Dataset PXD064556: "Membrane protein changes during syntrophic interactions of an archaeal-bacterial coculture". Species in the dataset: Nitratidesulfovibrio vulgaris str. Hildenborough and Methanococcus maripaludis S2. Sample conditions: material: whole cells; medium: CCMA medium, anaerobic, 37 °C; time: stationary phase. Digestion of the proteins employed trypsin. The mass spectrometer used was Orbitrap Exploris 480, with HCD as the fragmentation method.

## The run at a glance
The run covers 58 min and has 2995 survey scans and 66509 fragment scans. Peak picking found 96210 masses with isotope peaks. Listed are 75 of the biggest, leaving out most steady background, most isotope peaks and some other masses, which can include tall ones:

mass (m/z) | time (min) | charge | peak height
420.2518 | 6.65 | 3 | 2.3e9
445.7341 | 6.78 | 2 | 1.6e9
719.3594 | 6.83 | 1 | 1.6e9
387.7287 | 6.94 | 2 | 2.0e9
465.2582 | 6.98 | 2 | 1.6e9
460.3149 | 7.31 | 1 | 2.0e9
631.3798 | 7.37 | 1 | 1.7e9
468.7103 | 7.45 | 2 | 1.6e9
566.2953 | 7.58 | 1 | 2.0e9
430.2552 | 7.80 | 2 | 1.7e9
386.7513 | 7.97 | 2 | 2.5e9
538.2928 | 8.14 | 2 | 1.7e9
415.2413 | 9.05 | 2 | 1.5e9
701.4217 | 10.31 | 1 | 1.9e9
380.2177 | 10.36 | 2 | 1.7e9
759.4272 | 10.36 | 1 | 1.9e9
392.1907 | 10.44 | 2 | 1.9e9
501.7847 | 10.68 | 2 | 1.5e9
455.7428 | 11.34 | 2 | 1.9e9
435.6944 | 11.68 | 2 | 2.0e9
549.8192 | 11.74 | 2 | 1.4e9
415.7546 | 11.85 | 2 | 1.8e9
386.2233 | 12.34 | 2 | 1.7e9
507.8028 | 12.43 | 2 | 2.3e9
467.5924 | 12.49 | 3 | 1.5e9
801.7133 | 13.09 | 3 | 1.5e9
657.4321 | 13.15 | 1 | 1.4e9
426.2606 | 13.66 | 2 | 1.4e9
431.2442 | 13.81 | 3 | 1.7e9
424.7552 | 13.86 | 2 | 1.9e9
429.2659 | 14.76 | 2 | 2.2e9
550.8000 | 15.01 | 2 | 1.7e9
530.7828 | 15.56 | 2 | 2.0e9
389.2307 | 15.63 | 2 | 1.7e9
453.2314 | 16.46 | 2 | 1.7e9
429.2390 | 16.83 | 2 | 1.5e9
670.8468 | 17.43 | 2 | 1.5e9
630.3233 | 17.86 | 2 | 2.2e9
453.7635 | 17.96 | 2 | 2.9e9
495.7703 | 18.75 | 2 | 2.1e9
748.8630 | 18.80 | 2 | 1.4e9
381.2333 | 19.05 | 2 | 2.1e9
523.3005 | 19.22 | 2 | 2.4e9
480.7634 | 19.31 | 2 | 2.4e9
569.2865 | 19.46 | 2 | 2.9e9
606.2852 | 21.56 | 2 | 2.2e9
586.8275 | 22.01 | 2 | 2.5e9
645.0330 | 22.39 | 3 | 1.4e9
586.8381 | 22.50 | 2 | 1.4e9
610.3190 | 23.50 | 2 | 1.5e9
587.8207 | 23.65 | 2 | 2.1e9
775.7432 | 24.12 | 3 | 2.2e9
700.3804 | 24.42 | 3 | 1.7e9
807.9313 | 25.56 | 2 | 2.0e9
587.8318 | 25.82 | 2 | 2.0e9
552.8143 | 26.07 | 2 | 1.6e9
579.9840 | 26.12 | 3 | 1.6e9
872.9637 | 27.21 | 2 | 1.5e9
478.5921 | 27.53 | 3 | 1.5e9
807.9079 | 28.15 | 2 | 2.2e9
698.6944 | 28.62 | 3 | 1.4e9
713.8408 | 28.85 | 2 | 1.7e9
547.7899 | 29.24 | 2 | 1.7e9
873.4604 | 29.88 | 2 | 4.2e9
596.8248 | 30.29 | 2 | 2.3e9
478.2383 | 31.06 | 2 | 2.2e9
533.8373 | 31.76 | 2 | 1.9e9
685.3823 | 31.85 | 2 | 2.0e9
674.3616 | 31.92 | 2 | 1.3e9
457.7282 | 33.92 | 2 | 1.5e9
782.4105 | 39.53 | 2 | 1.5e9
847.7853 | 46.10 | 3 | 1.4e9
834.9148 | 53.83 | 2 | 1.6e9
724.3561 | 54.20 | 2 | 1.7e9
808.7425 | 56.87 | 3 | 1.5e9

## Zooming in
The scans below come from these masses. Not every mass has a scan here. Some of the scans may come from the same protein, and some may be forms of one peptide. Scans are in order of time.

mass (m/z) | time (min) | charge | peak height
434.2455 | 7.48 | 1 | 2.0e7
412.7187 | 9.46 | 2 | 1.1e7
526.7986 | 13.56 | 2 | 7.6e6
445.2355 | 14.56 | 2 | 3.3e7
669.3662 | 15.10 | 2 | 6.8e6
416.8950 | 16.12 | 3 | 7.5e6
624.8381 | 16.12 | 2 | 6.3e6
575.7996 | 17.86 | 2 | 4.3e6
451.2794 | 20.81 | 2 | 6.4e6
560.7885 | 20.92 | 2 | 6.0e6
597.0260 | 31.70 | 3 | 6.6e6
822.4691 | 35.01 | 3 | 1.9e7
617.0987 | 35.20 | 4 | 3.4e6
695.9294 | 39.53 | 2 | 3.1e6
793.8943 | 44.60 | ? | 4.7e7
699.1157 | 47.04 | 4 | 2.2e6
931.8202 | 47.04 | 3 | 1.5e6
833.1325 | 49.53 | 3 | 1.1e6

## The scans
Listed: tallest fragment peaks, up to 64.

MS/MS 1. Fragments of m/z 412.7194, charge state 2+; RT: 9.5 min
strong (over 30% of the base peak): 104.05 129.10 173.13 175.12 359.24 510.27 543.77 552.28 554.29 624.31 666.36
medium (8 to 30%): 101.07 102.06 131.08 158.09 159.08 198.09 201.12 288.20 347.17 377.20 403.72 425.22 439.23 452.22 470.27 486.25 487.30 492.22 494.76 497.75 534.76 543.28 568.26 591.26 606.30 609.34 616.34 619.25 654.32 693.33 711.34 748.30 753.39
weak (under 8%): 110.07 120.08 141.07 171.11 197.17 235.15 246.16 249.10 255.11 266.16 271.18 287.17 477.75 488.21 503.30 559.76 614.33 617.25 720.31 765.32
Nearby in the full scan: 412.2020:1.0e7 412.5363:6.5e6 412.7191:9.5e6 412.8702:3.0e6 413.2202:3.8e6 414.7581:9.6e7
Call: ASGVAYTR (confidence 99%)
From: Phosphoenolpyruvate synthase (DVU_0246, Q72FG7, Nitratidesulfovibrio vulgaris)
Peak annotations:
mz,ion
131.08,a2
141.07,b2-H2O
158.09,y1-NH3
159.08,b2
175.12,y1
198.09,b3-H2O
377.20,y7²⁺
439.23,y3
510.27,y4
609.34,y5
666.36,y6
753.39,y7
Likely also present: MDRSEEQAIR/3 at m/z 412.20, with y2 288.20, y3 359.24, y4 487.30, y5 616.34, b5 619.25, b6 748.30

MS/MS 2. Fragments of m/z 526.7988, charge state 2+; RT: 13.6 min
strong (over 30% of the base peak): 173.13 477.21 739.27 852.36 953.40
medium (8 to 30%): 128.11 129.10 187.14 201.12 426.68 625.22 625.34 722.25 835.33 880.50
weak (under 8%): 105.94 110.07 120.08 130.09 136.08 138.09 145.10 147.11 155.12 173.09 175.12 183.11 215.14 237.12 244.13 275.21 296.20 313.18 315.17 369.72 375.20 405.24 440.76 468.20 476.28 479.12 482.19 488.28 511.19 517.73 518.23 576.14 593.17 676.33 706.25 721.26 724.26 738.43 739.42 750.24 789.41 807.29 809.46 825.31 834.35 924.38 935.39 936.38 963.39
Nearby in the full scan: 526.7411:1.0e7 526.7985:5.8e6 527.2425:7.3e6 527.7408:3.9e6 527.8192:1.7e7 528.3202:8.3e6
Call: TAAALHLAER (confidence 90%)
From: tRNA dimethylallyltransferase (miaA, Q72BV1, Nitratidesulfovibrio vulgaris)
Peak annotations:
mz,ion
110.07,imm H
145.10,a2
173.09,b2
175.12,y1
244.13,b3
313.18,y5²⁺
315.17,b4
369.72,y6²⁺
375.20,y3
405.24,y7²⁺
440.76,y8²⁺
476.28,y9²⁺
488.28,y4
625.34,y5
738.43,y6
809.46,y7
880.50,y8

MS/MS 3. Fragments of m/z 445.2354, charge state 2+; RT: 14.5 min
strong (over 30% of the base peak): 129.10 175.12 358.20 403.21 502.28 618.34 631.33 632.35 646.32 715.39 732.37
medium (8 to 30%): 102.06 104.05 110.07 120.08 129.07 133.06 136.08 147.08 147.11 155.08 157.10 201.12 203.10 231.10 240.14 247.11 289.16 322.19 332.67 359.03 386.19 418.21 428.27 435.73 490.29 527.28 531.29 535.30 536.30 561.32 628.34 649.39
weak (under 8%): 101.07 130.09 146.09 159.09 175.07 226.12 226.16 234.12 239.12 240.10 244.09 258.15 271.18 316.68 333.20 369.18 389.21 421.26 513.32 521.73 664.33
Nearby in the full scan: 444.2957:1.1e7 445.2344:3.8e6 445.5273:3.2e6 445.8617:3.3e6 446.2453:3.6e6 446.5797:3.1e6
Call: SSPGAMALR (confidence 95%)
From: Phosphoenolpyruvate synthase (DVU_0246, Q72FG7, Nitratidesulfovibrio vulgaris)
Peak annotations:
mz,ion
104.05,imm M
147.08,a2
175.07,b2
175.12,y1
226.12,int PGA
271.18,y2-NH3
358.20,y7²⁺
490.29,y4
561.32,y5
618.34,y6
715.39,y7
Likely also present: GVTEVPMR/2 at m/z 444.74, with b2 157.10, b3 258.15, y3 403.21, y4 502.28, y5 631.33, y6 732.37

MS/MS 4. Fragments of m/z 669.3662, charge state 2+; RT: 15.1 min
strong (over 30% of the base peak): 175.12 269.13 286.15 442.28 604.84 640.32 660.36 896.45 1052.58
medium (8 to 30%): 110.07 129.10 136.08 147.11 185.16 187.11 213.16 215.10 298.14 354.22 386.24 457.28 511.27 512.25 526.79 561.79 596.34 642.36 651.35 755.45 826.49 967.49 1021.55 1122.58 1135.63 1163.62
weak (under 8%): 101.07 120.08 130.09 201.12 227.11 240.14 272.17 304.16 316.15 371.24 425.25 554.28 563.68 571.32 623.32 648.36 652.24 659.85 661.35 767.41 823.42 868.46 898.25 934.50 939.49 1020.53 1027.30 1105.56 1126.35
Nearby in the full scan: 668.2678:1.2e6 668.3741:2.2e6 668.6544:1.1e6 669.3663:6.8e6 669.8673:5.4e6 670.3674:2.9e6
Call: ERPEALAEAPVR (confidence 99%)
From: Glycolate oxidase, iron-sulfur subunit, putative (DVU_0826, Q72DV3, Nitratidesulfovibrio vulgaris)
Peak annotations:
mz,ion
175.12,y1
227.11,int PE
269.13,b2-NH3
286.15,b2
298.14,int PEA
354.22,y3-NH3
371.24,y3
425.25,y4-NH3
442.28,y4
512.25,b4
526.79,y10²⁺
571.32,y5
596.34,y11-NH3²⁺
604.84,y11²⁺
642.36,y6
660.36,precursor-H2O²⁺
755.45,y7
767.41,b7
826.49,y8
868.46,a8
896.45,b8
939.49,a9
967.49,b9
1052.58,y10
1163.62,b11

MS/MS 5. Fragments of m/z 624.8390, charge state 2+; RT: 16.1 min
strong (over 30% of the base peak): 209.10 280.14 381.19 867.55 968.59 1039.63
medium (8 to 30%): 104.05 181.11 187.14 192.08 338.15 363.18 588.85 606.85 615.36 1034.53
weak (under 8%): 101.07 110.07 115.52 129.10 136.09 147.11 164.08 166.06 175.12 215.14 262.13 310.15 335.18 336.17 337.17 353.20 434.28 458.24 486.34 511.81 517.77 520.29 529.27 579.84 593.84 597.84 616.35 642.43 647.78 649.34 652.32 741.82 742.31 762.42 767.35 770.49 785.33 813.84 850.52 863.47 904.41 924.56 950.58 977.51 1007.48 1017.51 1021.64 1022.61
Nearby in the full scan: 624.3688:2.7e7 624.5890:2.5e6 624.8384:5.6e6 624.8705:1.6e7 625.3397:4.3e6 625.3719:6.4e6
Call: TIGNTLENMKK (confidence 90%)
From: Putative flavodoxin (MMP0433, Q6M039, Methanococcus maripaludis)
Peak annotations:
mz,ion
104.05,imm M
129.10,y1-H2O
147.11,y1
187.14,a2
215.14,b2
517.77,y9²⁺
520.29,y4
649.34,y5
762.42,y6
863.47,y7
977.51,y8
1017.51,y9-NH3
1034.53,y9
Likely also present: AHATPQGVVVLR/2 at m/z 624.37, with y1 175.12, b2 209.10, b3 280.14, b4 381.19, y4 486.34, y6 642.43, y7 770.49, y8 867.55, y9 968.59, y10 1039.63

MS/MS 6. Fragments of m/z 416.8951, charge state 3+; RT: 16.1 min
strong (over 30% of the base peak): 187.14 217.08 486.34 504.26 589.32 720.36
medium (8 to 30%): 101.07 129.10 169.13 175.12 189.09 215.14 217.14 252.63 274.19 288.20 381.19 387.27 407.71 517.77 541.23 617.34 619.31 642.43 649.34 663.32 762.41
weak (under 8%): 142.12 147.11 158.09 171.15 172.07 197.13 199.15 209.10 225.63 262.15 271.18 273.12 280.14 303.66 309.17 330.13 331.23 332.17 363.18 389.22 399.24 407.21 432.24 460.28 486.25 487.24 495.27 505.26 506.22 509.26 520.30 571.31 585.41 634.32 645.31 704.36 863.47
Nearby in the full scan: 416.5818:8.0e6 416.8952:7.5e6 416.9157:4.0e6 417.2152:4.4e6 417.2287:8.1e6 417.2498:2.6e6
Same neutral mass as scan 5, in a different charge state and at about the same time. Recurring here: scan 5's b2, y1, y4, y5, y7 and y9²⁺.
Call: TIGNTLENMKK (confidence 99%)
From: Putative flavodoxin (MMP0433, Q6M039, Methanococcus maripaludis)
Peak annotations:
mz,ion
129.10,y1-H2O
147.11,y1
187.14,a2
197.13,b2-H2O
215.14,b2
432.24,y7²⁺
509.26,y9-NH3²⁺
517.77,y9²⁺
520.30,y4
649.34,y5
863.47,y7
Likely also present: AHATPQGVVVLR/3 at m/z 416.58, with y1 175.12, b2 209.10, b3 280.14, y2 288.20, b4 381.19, y3 387.27, y4 486.34, y5 585.41, y6 642.43, b7 663.32

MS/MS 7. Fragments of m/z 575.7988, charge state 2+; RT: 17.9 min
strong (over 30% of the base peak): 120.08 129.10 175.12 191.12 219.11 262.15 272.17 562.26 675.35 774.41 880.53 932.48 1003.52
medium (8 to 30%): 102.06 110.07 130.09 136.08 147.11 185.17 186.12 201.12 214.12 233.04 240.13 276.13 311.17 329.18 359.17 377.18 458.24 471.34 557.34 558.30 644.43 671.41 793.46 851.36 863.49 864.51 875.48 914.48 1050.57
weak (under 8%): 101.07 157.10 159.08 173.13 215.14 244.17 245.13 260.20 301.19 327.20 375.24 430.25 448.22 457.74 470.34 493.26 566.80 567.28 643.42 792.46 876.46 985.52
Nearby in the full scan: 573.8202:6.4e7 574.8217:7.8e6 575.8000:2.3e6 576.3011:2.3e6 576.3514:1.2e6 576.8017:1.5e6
Call: FAGTVINADSR (confidence 99%)
From: tRNA dimethylallyltransferase (miaA, Q72BV1, Nitratidesulfovibrio vulgaris)
Peak annotations:
mz,ion
120.08,imm F
159.08,int GT
173.13,int TV-CO
175.12,y1
191.12,a2
201.12,int TV
219.11,b2
245.13,y2-NH3
262.15,y2
276.13,b3
327.20,int VIN
329.18,int AGTV
359.17,b4-H2O
377.18,b4
448.22,y4
457.74,y9-H2O²⁺
458.24,b5-H2O
493.26,y10-H2O²⁺
562.26,y5
566.80,precursor-H2O²⁺
567.28,precursor-NH3²⁺
675.35,y6
774.41,b8
914.48,y9-H2O
932.48,y9
1003.52,y10

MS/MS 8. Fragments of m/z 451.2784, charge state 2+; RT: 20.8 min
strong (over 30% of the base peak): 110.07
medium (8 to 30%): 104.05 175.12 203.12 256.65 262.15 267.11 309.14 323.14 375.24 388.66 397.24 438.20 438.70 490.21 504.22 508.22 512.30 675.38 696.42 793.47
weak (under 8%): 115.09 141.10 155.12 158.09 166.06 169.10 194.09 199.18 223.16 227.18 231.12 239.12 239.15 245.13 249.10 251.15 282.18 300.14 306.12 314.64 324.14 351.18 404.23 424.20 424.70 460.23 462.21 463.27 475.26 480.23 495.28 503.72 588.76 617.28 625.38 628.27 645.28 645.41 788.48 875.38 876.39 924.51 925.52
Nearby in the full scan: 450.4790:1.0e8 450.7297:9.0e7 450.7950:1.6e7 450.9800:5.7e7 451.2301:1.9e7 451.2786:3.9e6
Call: ILSLAATGR (confidence 85%)
From: Phosphoenolpyruvate synthase (DVU_0246, Q72FG7, Nitratidesulfovibrio vulgaris)
Peak annotations:
mz,ion
158.09,y1-NH3
175.12,y1
199.18,a2
227.18,b2
404.23,y4
475.26,y5
675.38,y7
Likely also present: HEGPSHMVMPAIHLSR/4 at m/z 450.48, with y2 262.15, b2 267.11, y3 375.24, b5 508.22, y4 512.30, y5 625.38, b6 645.28, y6 696.42, y7 793.47, b8 875.38, y8 924.51

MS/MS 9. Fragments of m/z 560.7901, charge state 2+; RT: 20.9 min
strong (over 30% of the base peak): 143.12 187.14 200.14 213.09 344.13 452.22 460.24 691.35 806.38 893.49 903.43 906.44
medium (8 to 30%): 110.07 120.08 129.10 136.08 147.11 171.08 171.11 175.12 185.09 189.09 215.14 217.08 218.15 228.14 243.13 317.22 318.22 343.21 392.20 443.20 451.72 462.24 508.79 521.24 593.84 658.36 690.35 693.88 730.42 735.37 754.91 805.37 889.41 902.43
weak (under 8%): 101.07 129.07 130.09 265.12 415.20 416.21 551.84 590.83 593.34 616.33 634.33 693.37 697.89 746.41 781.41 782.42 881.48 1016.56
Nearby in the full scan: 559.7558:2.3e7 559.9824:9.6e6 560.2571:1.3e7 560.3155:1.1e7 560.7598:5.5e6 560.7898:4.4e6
Relative to scan 5, this peptide measures about 128.10 Da lighter. Recurring here: scan 5's b2 and y1. Shifted by that mass: scan 5's y4 to 392.20 (y3 here), y5 to 521.24 (y4 here), y6 to 634.33 (y5 here), y7 to 735.37 (y6 here), y9 to 906.44 (y8 here).
Call: TIGNTLENMK (confidence 99%)
From: Putative flavodoxin (MMP0433, Q6M039, Methanococcus maripaludis)
Peak annotations:
mz,ion
129.10,y1-H2O
130.09,y1-NH3
147.11,y1
187.14,a2
215.14,b2
392.20,y3
416.21,y7-H2O²⁺
521.24,y4
634.33,y5
735.37,y6
889.41,y8-NH3
906.44,y8
Likely also present: TDPDMVPGMR/2 at m/z 559.76, with y1 175.12, b2 217.08, y4 460.24, y6 690.35, y7 805.37, y8 902.43

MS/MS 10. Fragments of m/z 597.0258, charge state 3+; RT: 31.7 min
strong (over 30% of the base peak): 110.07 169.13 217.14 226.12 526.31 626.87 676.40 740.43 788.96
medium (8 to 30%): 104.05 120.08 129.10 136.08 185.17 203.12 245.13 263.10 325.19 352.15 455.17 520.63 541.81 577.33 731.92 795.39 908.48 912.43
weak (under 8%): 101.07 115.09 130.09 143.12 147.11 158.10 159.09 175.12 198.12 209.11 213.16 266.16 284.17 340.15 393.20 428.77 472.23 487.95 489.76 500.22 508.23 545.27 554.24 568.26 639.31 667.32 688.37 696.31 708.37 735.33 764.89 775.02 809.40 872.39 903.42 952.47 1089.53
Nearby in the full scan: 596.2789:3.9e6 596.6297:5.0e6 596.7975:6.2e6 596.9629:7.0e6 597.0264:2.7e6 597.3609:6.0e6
Call: LVPQVVAPEALRPMLR (confidence 99%)
From: Glycolate oxidase, iron-sulfur subunit, putative (DVU_0826, Q72DV3, Nitratidesulfovibrio vulgaris)
Peak annotations:
mz,ion
101.07,imm Q
104.05,imm M
175.12,y1
185.17,a2
213.16,b2
325.19,int VPQ
428.77,y7²⁺
526.31,y14³⁺
541.81,y9²⁺
577.33,y10²⁺
626.87,y11²⁺
676.40,y12²⁺
731.92,y13-NH3²⁺
740.43,y13²⁺
788.96,y14²⁺

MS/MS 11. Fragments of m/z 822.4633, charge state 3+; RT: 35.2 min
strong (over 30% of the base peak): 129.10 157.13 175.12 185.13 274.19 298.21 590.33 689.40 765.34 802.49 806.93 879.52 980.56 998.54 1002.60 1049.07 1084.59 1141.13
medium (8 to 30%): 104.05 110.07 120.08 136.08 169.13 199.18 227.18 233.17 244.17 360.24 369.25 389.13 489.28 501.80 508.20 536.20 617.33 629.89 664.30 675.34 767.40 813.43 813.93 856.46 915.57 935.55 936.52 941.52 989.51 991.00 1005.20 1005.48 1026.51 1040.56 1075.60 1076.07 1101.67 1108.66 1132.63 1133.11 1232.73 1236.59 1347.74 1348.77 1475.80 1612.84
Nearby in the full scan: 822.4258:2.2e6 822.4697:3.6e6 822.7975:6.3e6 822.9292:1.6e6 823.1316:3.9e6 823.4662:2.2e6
Call: ALLATNGLVHQDMVSLLVTEGKR (confidence 99%)
From: Inositol-1-monophosphatase (suhB, Q72BF6, Nitratidesulfovibrio vulgaris)
Peak annotations:
mz,ion
104.05,imm M
110.07,imm H
157.13,a2
175.12,y1
185.13,b2
199.18,int LL-CO
227.18,int LL
298.21,b3
360.24,y3
369.25,b4
489.28,y4
501.80,y9²⁺
590.33,y5
617.33,b12²⁺
689.40,y6
767.40,b15-NH3²⁺
802.49,y7
806.93,y14²⁺
856.46,y15²⁺
915.57,y8
941.52,y17²⁺
998.54,y18²⁺
1002.60,y9
1040.56,y19-NH3²⁺
1049.07,y19²⁺
1075.60,y20-H2O²⁺
1076.07,y20-NH3²⁺
1084.59,y20²⁺
1101.67,y10
1132.63,y21-NH3²⁺
1141.13,y21²⁺
1232.73,y11
1347.74,y12
1475.80,y13
1612.84,y14

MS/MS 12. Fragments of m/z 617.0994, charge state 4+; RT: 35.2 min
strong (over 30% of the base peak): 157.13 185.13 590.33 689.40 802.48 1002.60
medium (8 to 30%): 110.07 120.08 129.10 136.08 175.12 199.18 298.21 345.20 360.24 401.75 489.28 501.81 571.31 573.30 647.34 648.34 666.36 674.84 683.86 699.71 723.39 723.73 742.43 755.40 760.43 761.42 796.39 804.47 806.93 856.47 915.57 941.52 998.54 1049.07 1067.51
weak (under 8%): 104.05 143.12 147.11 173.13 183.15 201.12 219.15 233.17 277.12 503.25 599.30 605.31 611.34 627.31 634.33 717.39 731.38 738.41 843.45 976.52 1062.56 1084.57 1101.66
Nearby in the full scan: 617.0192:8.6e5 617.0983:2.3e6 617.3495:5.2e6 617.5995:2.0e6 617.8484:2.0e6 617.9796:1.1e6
The same neutral mass as scan 11, in a different charge state and at about the same time. Recurring here: that scan's y8, y9, y9²⁺, y14²⁺, y15²⁺, y17²⁺, y18²⁺ and y19²⁺.
Call: ALLATNGLVHQDMVSLLVTEGKR (confidence 99%)
From: Inositol-1-monophosphatase (suhB, Q72BF6, Nitratidesulfovibrio vulgaris)
Peak annotations:
mz,ion
104.05,imm M
110.07,imm H
157.13,a2
173.13,int SL-CO
175.12,y1
185.13,b2
201.12,int SL
298.21,b3
345.20,y6²⁺
360.24,y3
401.75,y7²⁺
489.28,y4
501.81,y9²⁺
573.30,y5-NH3
590.33,y5
689.40,y6
699.71,y19³⁺
723.39,y20³⁺
738.41,y13²⁺
802.48,y7
806.93,y14²⁺
856.47,y15²⁺
915.57,y8
941.52,y17²⁺
998.54,y18²⁺
1002.60,y9
1049.07,y19²⁺

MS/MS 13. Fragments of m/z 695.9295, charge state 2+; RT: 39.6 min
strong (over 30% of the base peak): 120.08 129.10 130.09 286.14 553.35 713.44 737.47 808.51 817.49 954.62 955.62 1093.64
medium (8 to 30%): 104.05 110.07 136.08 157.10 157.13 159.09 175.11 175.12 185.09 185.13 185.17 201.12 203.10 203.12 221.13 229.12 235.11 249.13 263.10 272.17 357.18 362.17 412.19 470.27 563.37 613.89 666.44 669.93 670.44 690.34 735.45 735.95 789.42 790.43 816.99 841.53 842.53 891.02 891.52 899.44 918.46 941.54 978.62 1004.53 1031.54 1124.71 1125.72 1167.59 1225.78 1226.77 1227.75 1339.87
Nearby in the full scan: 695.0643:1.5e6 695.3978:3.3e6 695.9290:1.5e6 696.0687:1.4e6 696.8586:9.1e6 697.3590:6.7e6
Call: ALLDGIAAIPAIPR (confidence 99%)
From: tRNA dimethylallyltransferase (miaA, Q72BV1, Nitratidesulfovibrio vulgaris)
Peak annotations:
mz,ion
157.13,a2
185.13,b2
272.17,y2
286.14,int LDG
357.18,int DGIA
470.27,b5
553.35,y5
666.44,y6
737.47,y7
808.51,y8
978.62,y10
1093.64,y11

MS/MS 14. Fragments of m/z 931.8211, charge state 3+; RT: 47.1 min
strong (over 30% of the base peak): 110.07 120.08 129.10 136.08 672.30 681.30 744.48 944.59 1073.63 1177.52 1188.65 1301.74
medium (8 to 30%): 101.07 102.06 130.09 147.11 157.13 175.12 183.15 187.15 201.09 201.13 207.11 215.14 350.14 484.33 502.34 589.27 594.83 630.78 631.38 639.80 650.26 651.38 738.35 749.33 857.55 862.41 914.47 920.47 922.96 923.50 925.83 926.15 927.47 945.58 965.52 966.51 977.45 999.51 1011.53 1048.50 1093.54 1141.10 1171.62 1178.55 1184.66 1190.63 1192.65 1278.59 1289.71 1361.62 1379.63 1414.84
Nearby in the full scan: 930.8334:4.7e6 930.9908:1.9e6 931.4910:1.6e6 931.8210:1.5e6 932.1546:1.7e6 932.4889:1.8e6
Call: SFDYHVIDAETTLLDESILENLKK (confidence 99%)
From: Conserved hypothetical Archael protein (MMP1688, Q6LWM1, Methanococcus maripaludis)
Peak annotations:
mz,ion
102.06,imm E
110.07,imm H
120.08,imm F
129.10,y1-H2O
130.09,y1-NH3
136.08,imm Y
147.11,y1
187.15,int TL-CO
201.09,int AE
201.13,int SI
207.11,a2
215.14,int TL
350.14,b3
484.33,y4-H2O
502.34,y4
589.27,b10²⁺
594.83,y10²⁺
630.78,b11-H2O²⁺
631.38,y5
639.80,b11²⁺
650.26,b5
651.38,y11²⁺
681.30,b12-H2O²⁺
744.48,y6
749.33,b6
857.55,y7
862.41,b7
926.15,precursor-NH3³⁺
944.59,y8
966.51,y17²⁺
977.45,b8
1048.50,b9
1073.63,y9
1141.10,y20²⁺
1171.62,y10-NH3
1177.52,b10
1188.65,y10
1278.59,b11
1301.74,y11
1361.62,b12-H2O
1379.63,b12
1414.84,y12

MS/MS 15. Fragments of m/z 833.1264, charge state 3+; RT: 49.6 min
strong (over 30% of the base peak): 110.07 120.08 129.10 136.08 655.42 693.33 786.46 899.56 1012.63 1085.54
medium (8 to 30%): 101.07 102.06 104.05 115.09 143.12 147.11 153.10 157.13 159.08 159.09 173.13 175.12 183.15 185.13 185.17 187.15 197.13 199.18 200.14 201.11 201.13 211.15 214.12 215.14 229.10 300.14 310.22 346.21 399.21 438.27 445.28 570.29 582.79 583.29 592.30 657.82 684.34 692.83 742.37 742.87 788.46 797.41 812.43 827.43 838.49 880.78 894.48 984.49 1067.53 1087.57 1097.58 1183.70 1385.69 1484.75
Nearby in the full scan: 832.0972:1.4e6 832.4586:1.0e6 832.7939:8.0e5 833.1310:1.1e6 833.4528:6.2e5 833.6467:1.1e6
Call: IIHGFADTETPMAVLLMPLVQAK picked at isotope +2 (confidence 90%)
From: Phosphoenolpyruvate synthase (DVU_0246, Q72FG7, Nitratidesulfovibrio vulgaris)
Peak annotations:
mz,ion
101.07,imm Q
102.06,imm E
104.05,imm M
110.07,imm H
120.08,imm F
129.10,y1-H2O
147.11,y1
199.18,a2
200.14,y2-H2O
201.13,y2-NH3
300.14,int PMA
310.22,int PLV
346.21,y3
399.21,int PMAV
438.27,int PLVQ
445.28,y4
582.79,b11-H2O²⁺
583.29,b11-H2O²⁺ 13C
655.42,y6
692.83,b13²⁺
693.33,b13²⁺ 13C
742.37,b14²⁺
742.87,b14²⁺ 13C
786.46,y7
899.56,y8
984.49,b9
1012.63,y9
1067.53,b10-H2O
1085.54,b10

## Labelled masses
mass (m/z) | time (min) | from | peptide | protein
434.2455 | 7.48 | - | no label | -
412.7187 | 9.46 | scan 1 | ASGVAYTR | Phosphoenolpyruvate synthase (Q72FG7)
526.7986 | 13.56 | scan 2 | TAAALHLAER | miaA
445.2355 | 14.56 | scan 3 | SSPGAMALR | Phosphoenolpyruvate synthase (Q72FG7)
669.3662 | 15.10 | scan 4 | ERPEALAEAPVR | Glycolate oxidase, iron-sulfur subunit, putative (Q72DV3)
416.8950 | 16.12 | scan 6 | TIGNTLENMKK | Putative flavodoxin (Q6M039)
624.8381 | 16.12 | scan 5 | TIGNTLENMKK | Putative flavodoxin (Q6M039)
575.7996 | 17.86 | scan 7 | FAGTVINADSR | miaA
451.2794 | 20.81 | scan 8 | ILSLAATGR | Phosphoenolpyruvate synthase (Q72FG7)
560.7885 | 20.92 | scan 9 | TIGNTLENMK | Putative flavodoxin (Q6M039)
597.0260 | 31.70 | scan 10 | LVPQVVAPEALRPMLR | Glycolate oxidase, iron-sulfur subunit, putative (Q72DV3)
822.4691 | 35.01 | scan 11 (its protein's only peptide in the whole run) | ALLATNGLVHQDMVSLLVTEGKR | suhB (rests on one peptide)
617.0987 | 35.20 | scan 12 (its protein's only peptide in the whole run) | ALLATNGLVHQDMVSLLVTEGKR | suhB (rests on one peptide)
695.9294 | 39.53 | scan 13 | ALLDGIAAIPAIPR | miaA
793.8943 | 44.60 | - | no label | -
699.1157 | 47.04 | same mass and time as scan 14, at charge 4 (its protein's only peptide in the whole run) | SFDYHVIDAETTLLDESILENLKK | Conserved hypothetical Archael protein (Q6LWM1) (rests on one peptide)
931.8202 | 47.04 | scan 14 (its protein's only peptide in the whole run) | SFDYHVIDAETTLLDESILENLKK | Conserved hypothetical Archael protein (Q6LWM1) (rests on one peptide)
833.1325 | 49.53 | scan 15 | IIHGFADTETPMAVLLMPLVQAK picked at isotope +2 | Phosphoenolpyruvate synthase (Q72FG7)

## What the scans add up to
- Scans 1, 3, 8 and 15: 4 peptides of Phosphoenolpyruvate synthase (DVU_0246, Q72FG7, Nitratidesulfovibrio vulgaris). These scans cover residues 160-190, 198-206 and 460-468 of its 744 residues.
- Scans 2, 7 and 13: 3 peptides of tRNA dimethylallyltransferase (miaA, Q72BV1, Nitratidesulfovibrio vulgaris). These scans cover residues 20-40 and 110-123 of its 309 residues.
- Scans 4 and 10: 2 peptides of Glycolate oxidase, iron-sulfur subunit, putative (DVU_0826, Q72DV3, Nitratidesulfovibrio vulgaris). These scans cover residues 47-58 and 119-134 of its 440 residues.
- Scans 5, 6 and 9: 2 peptides of Putative flavodoxin (MMP0433, Q6M039, Methanococcus maripaludis). These scans cover residues 114-124 of its 164 residues.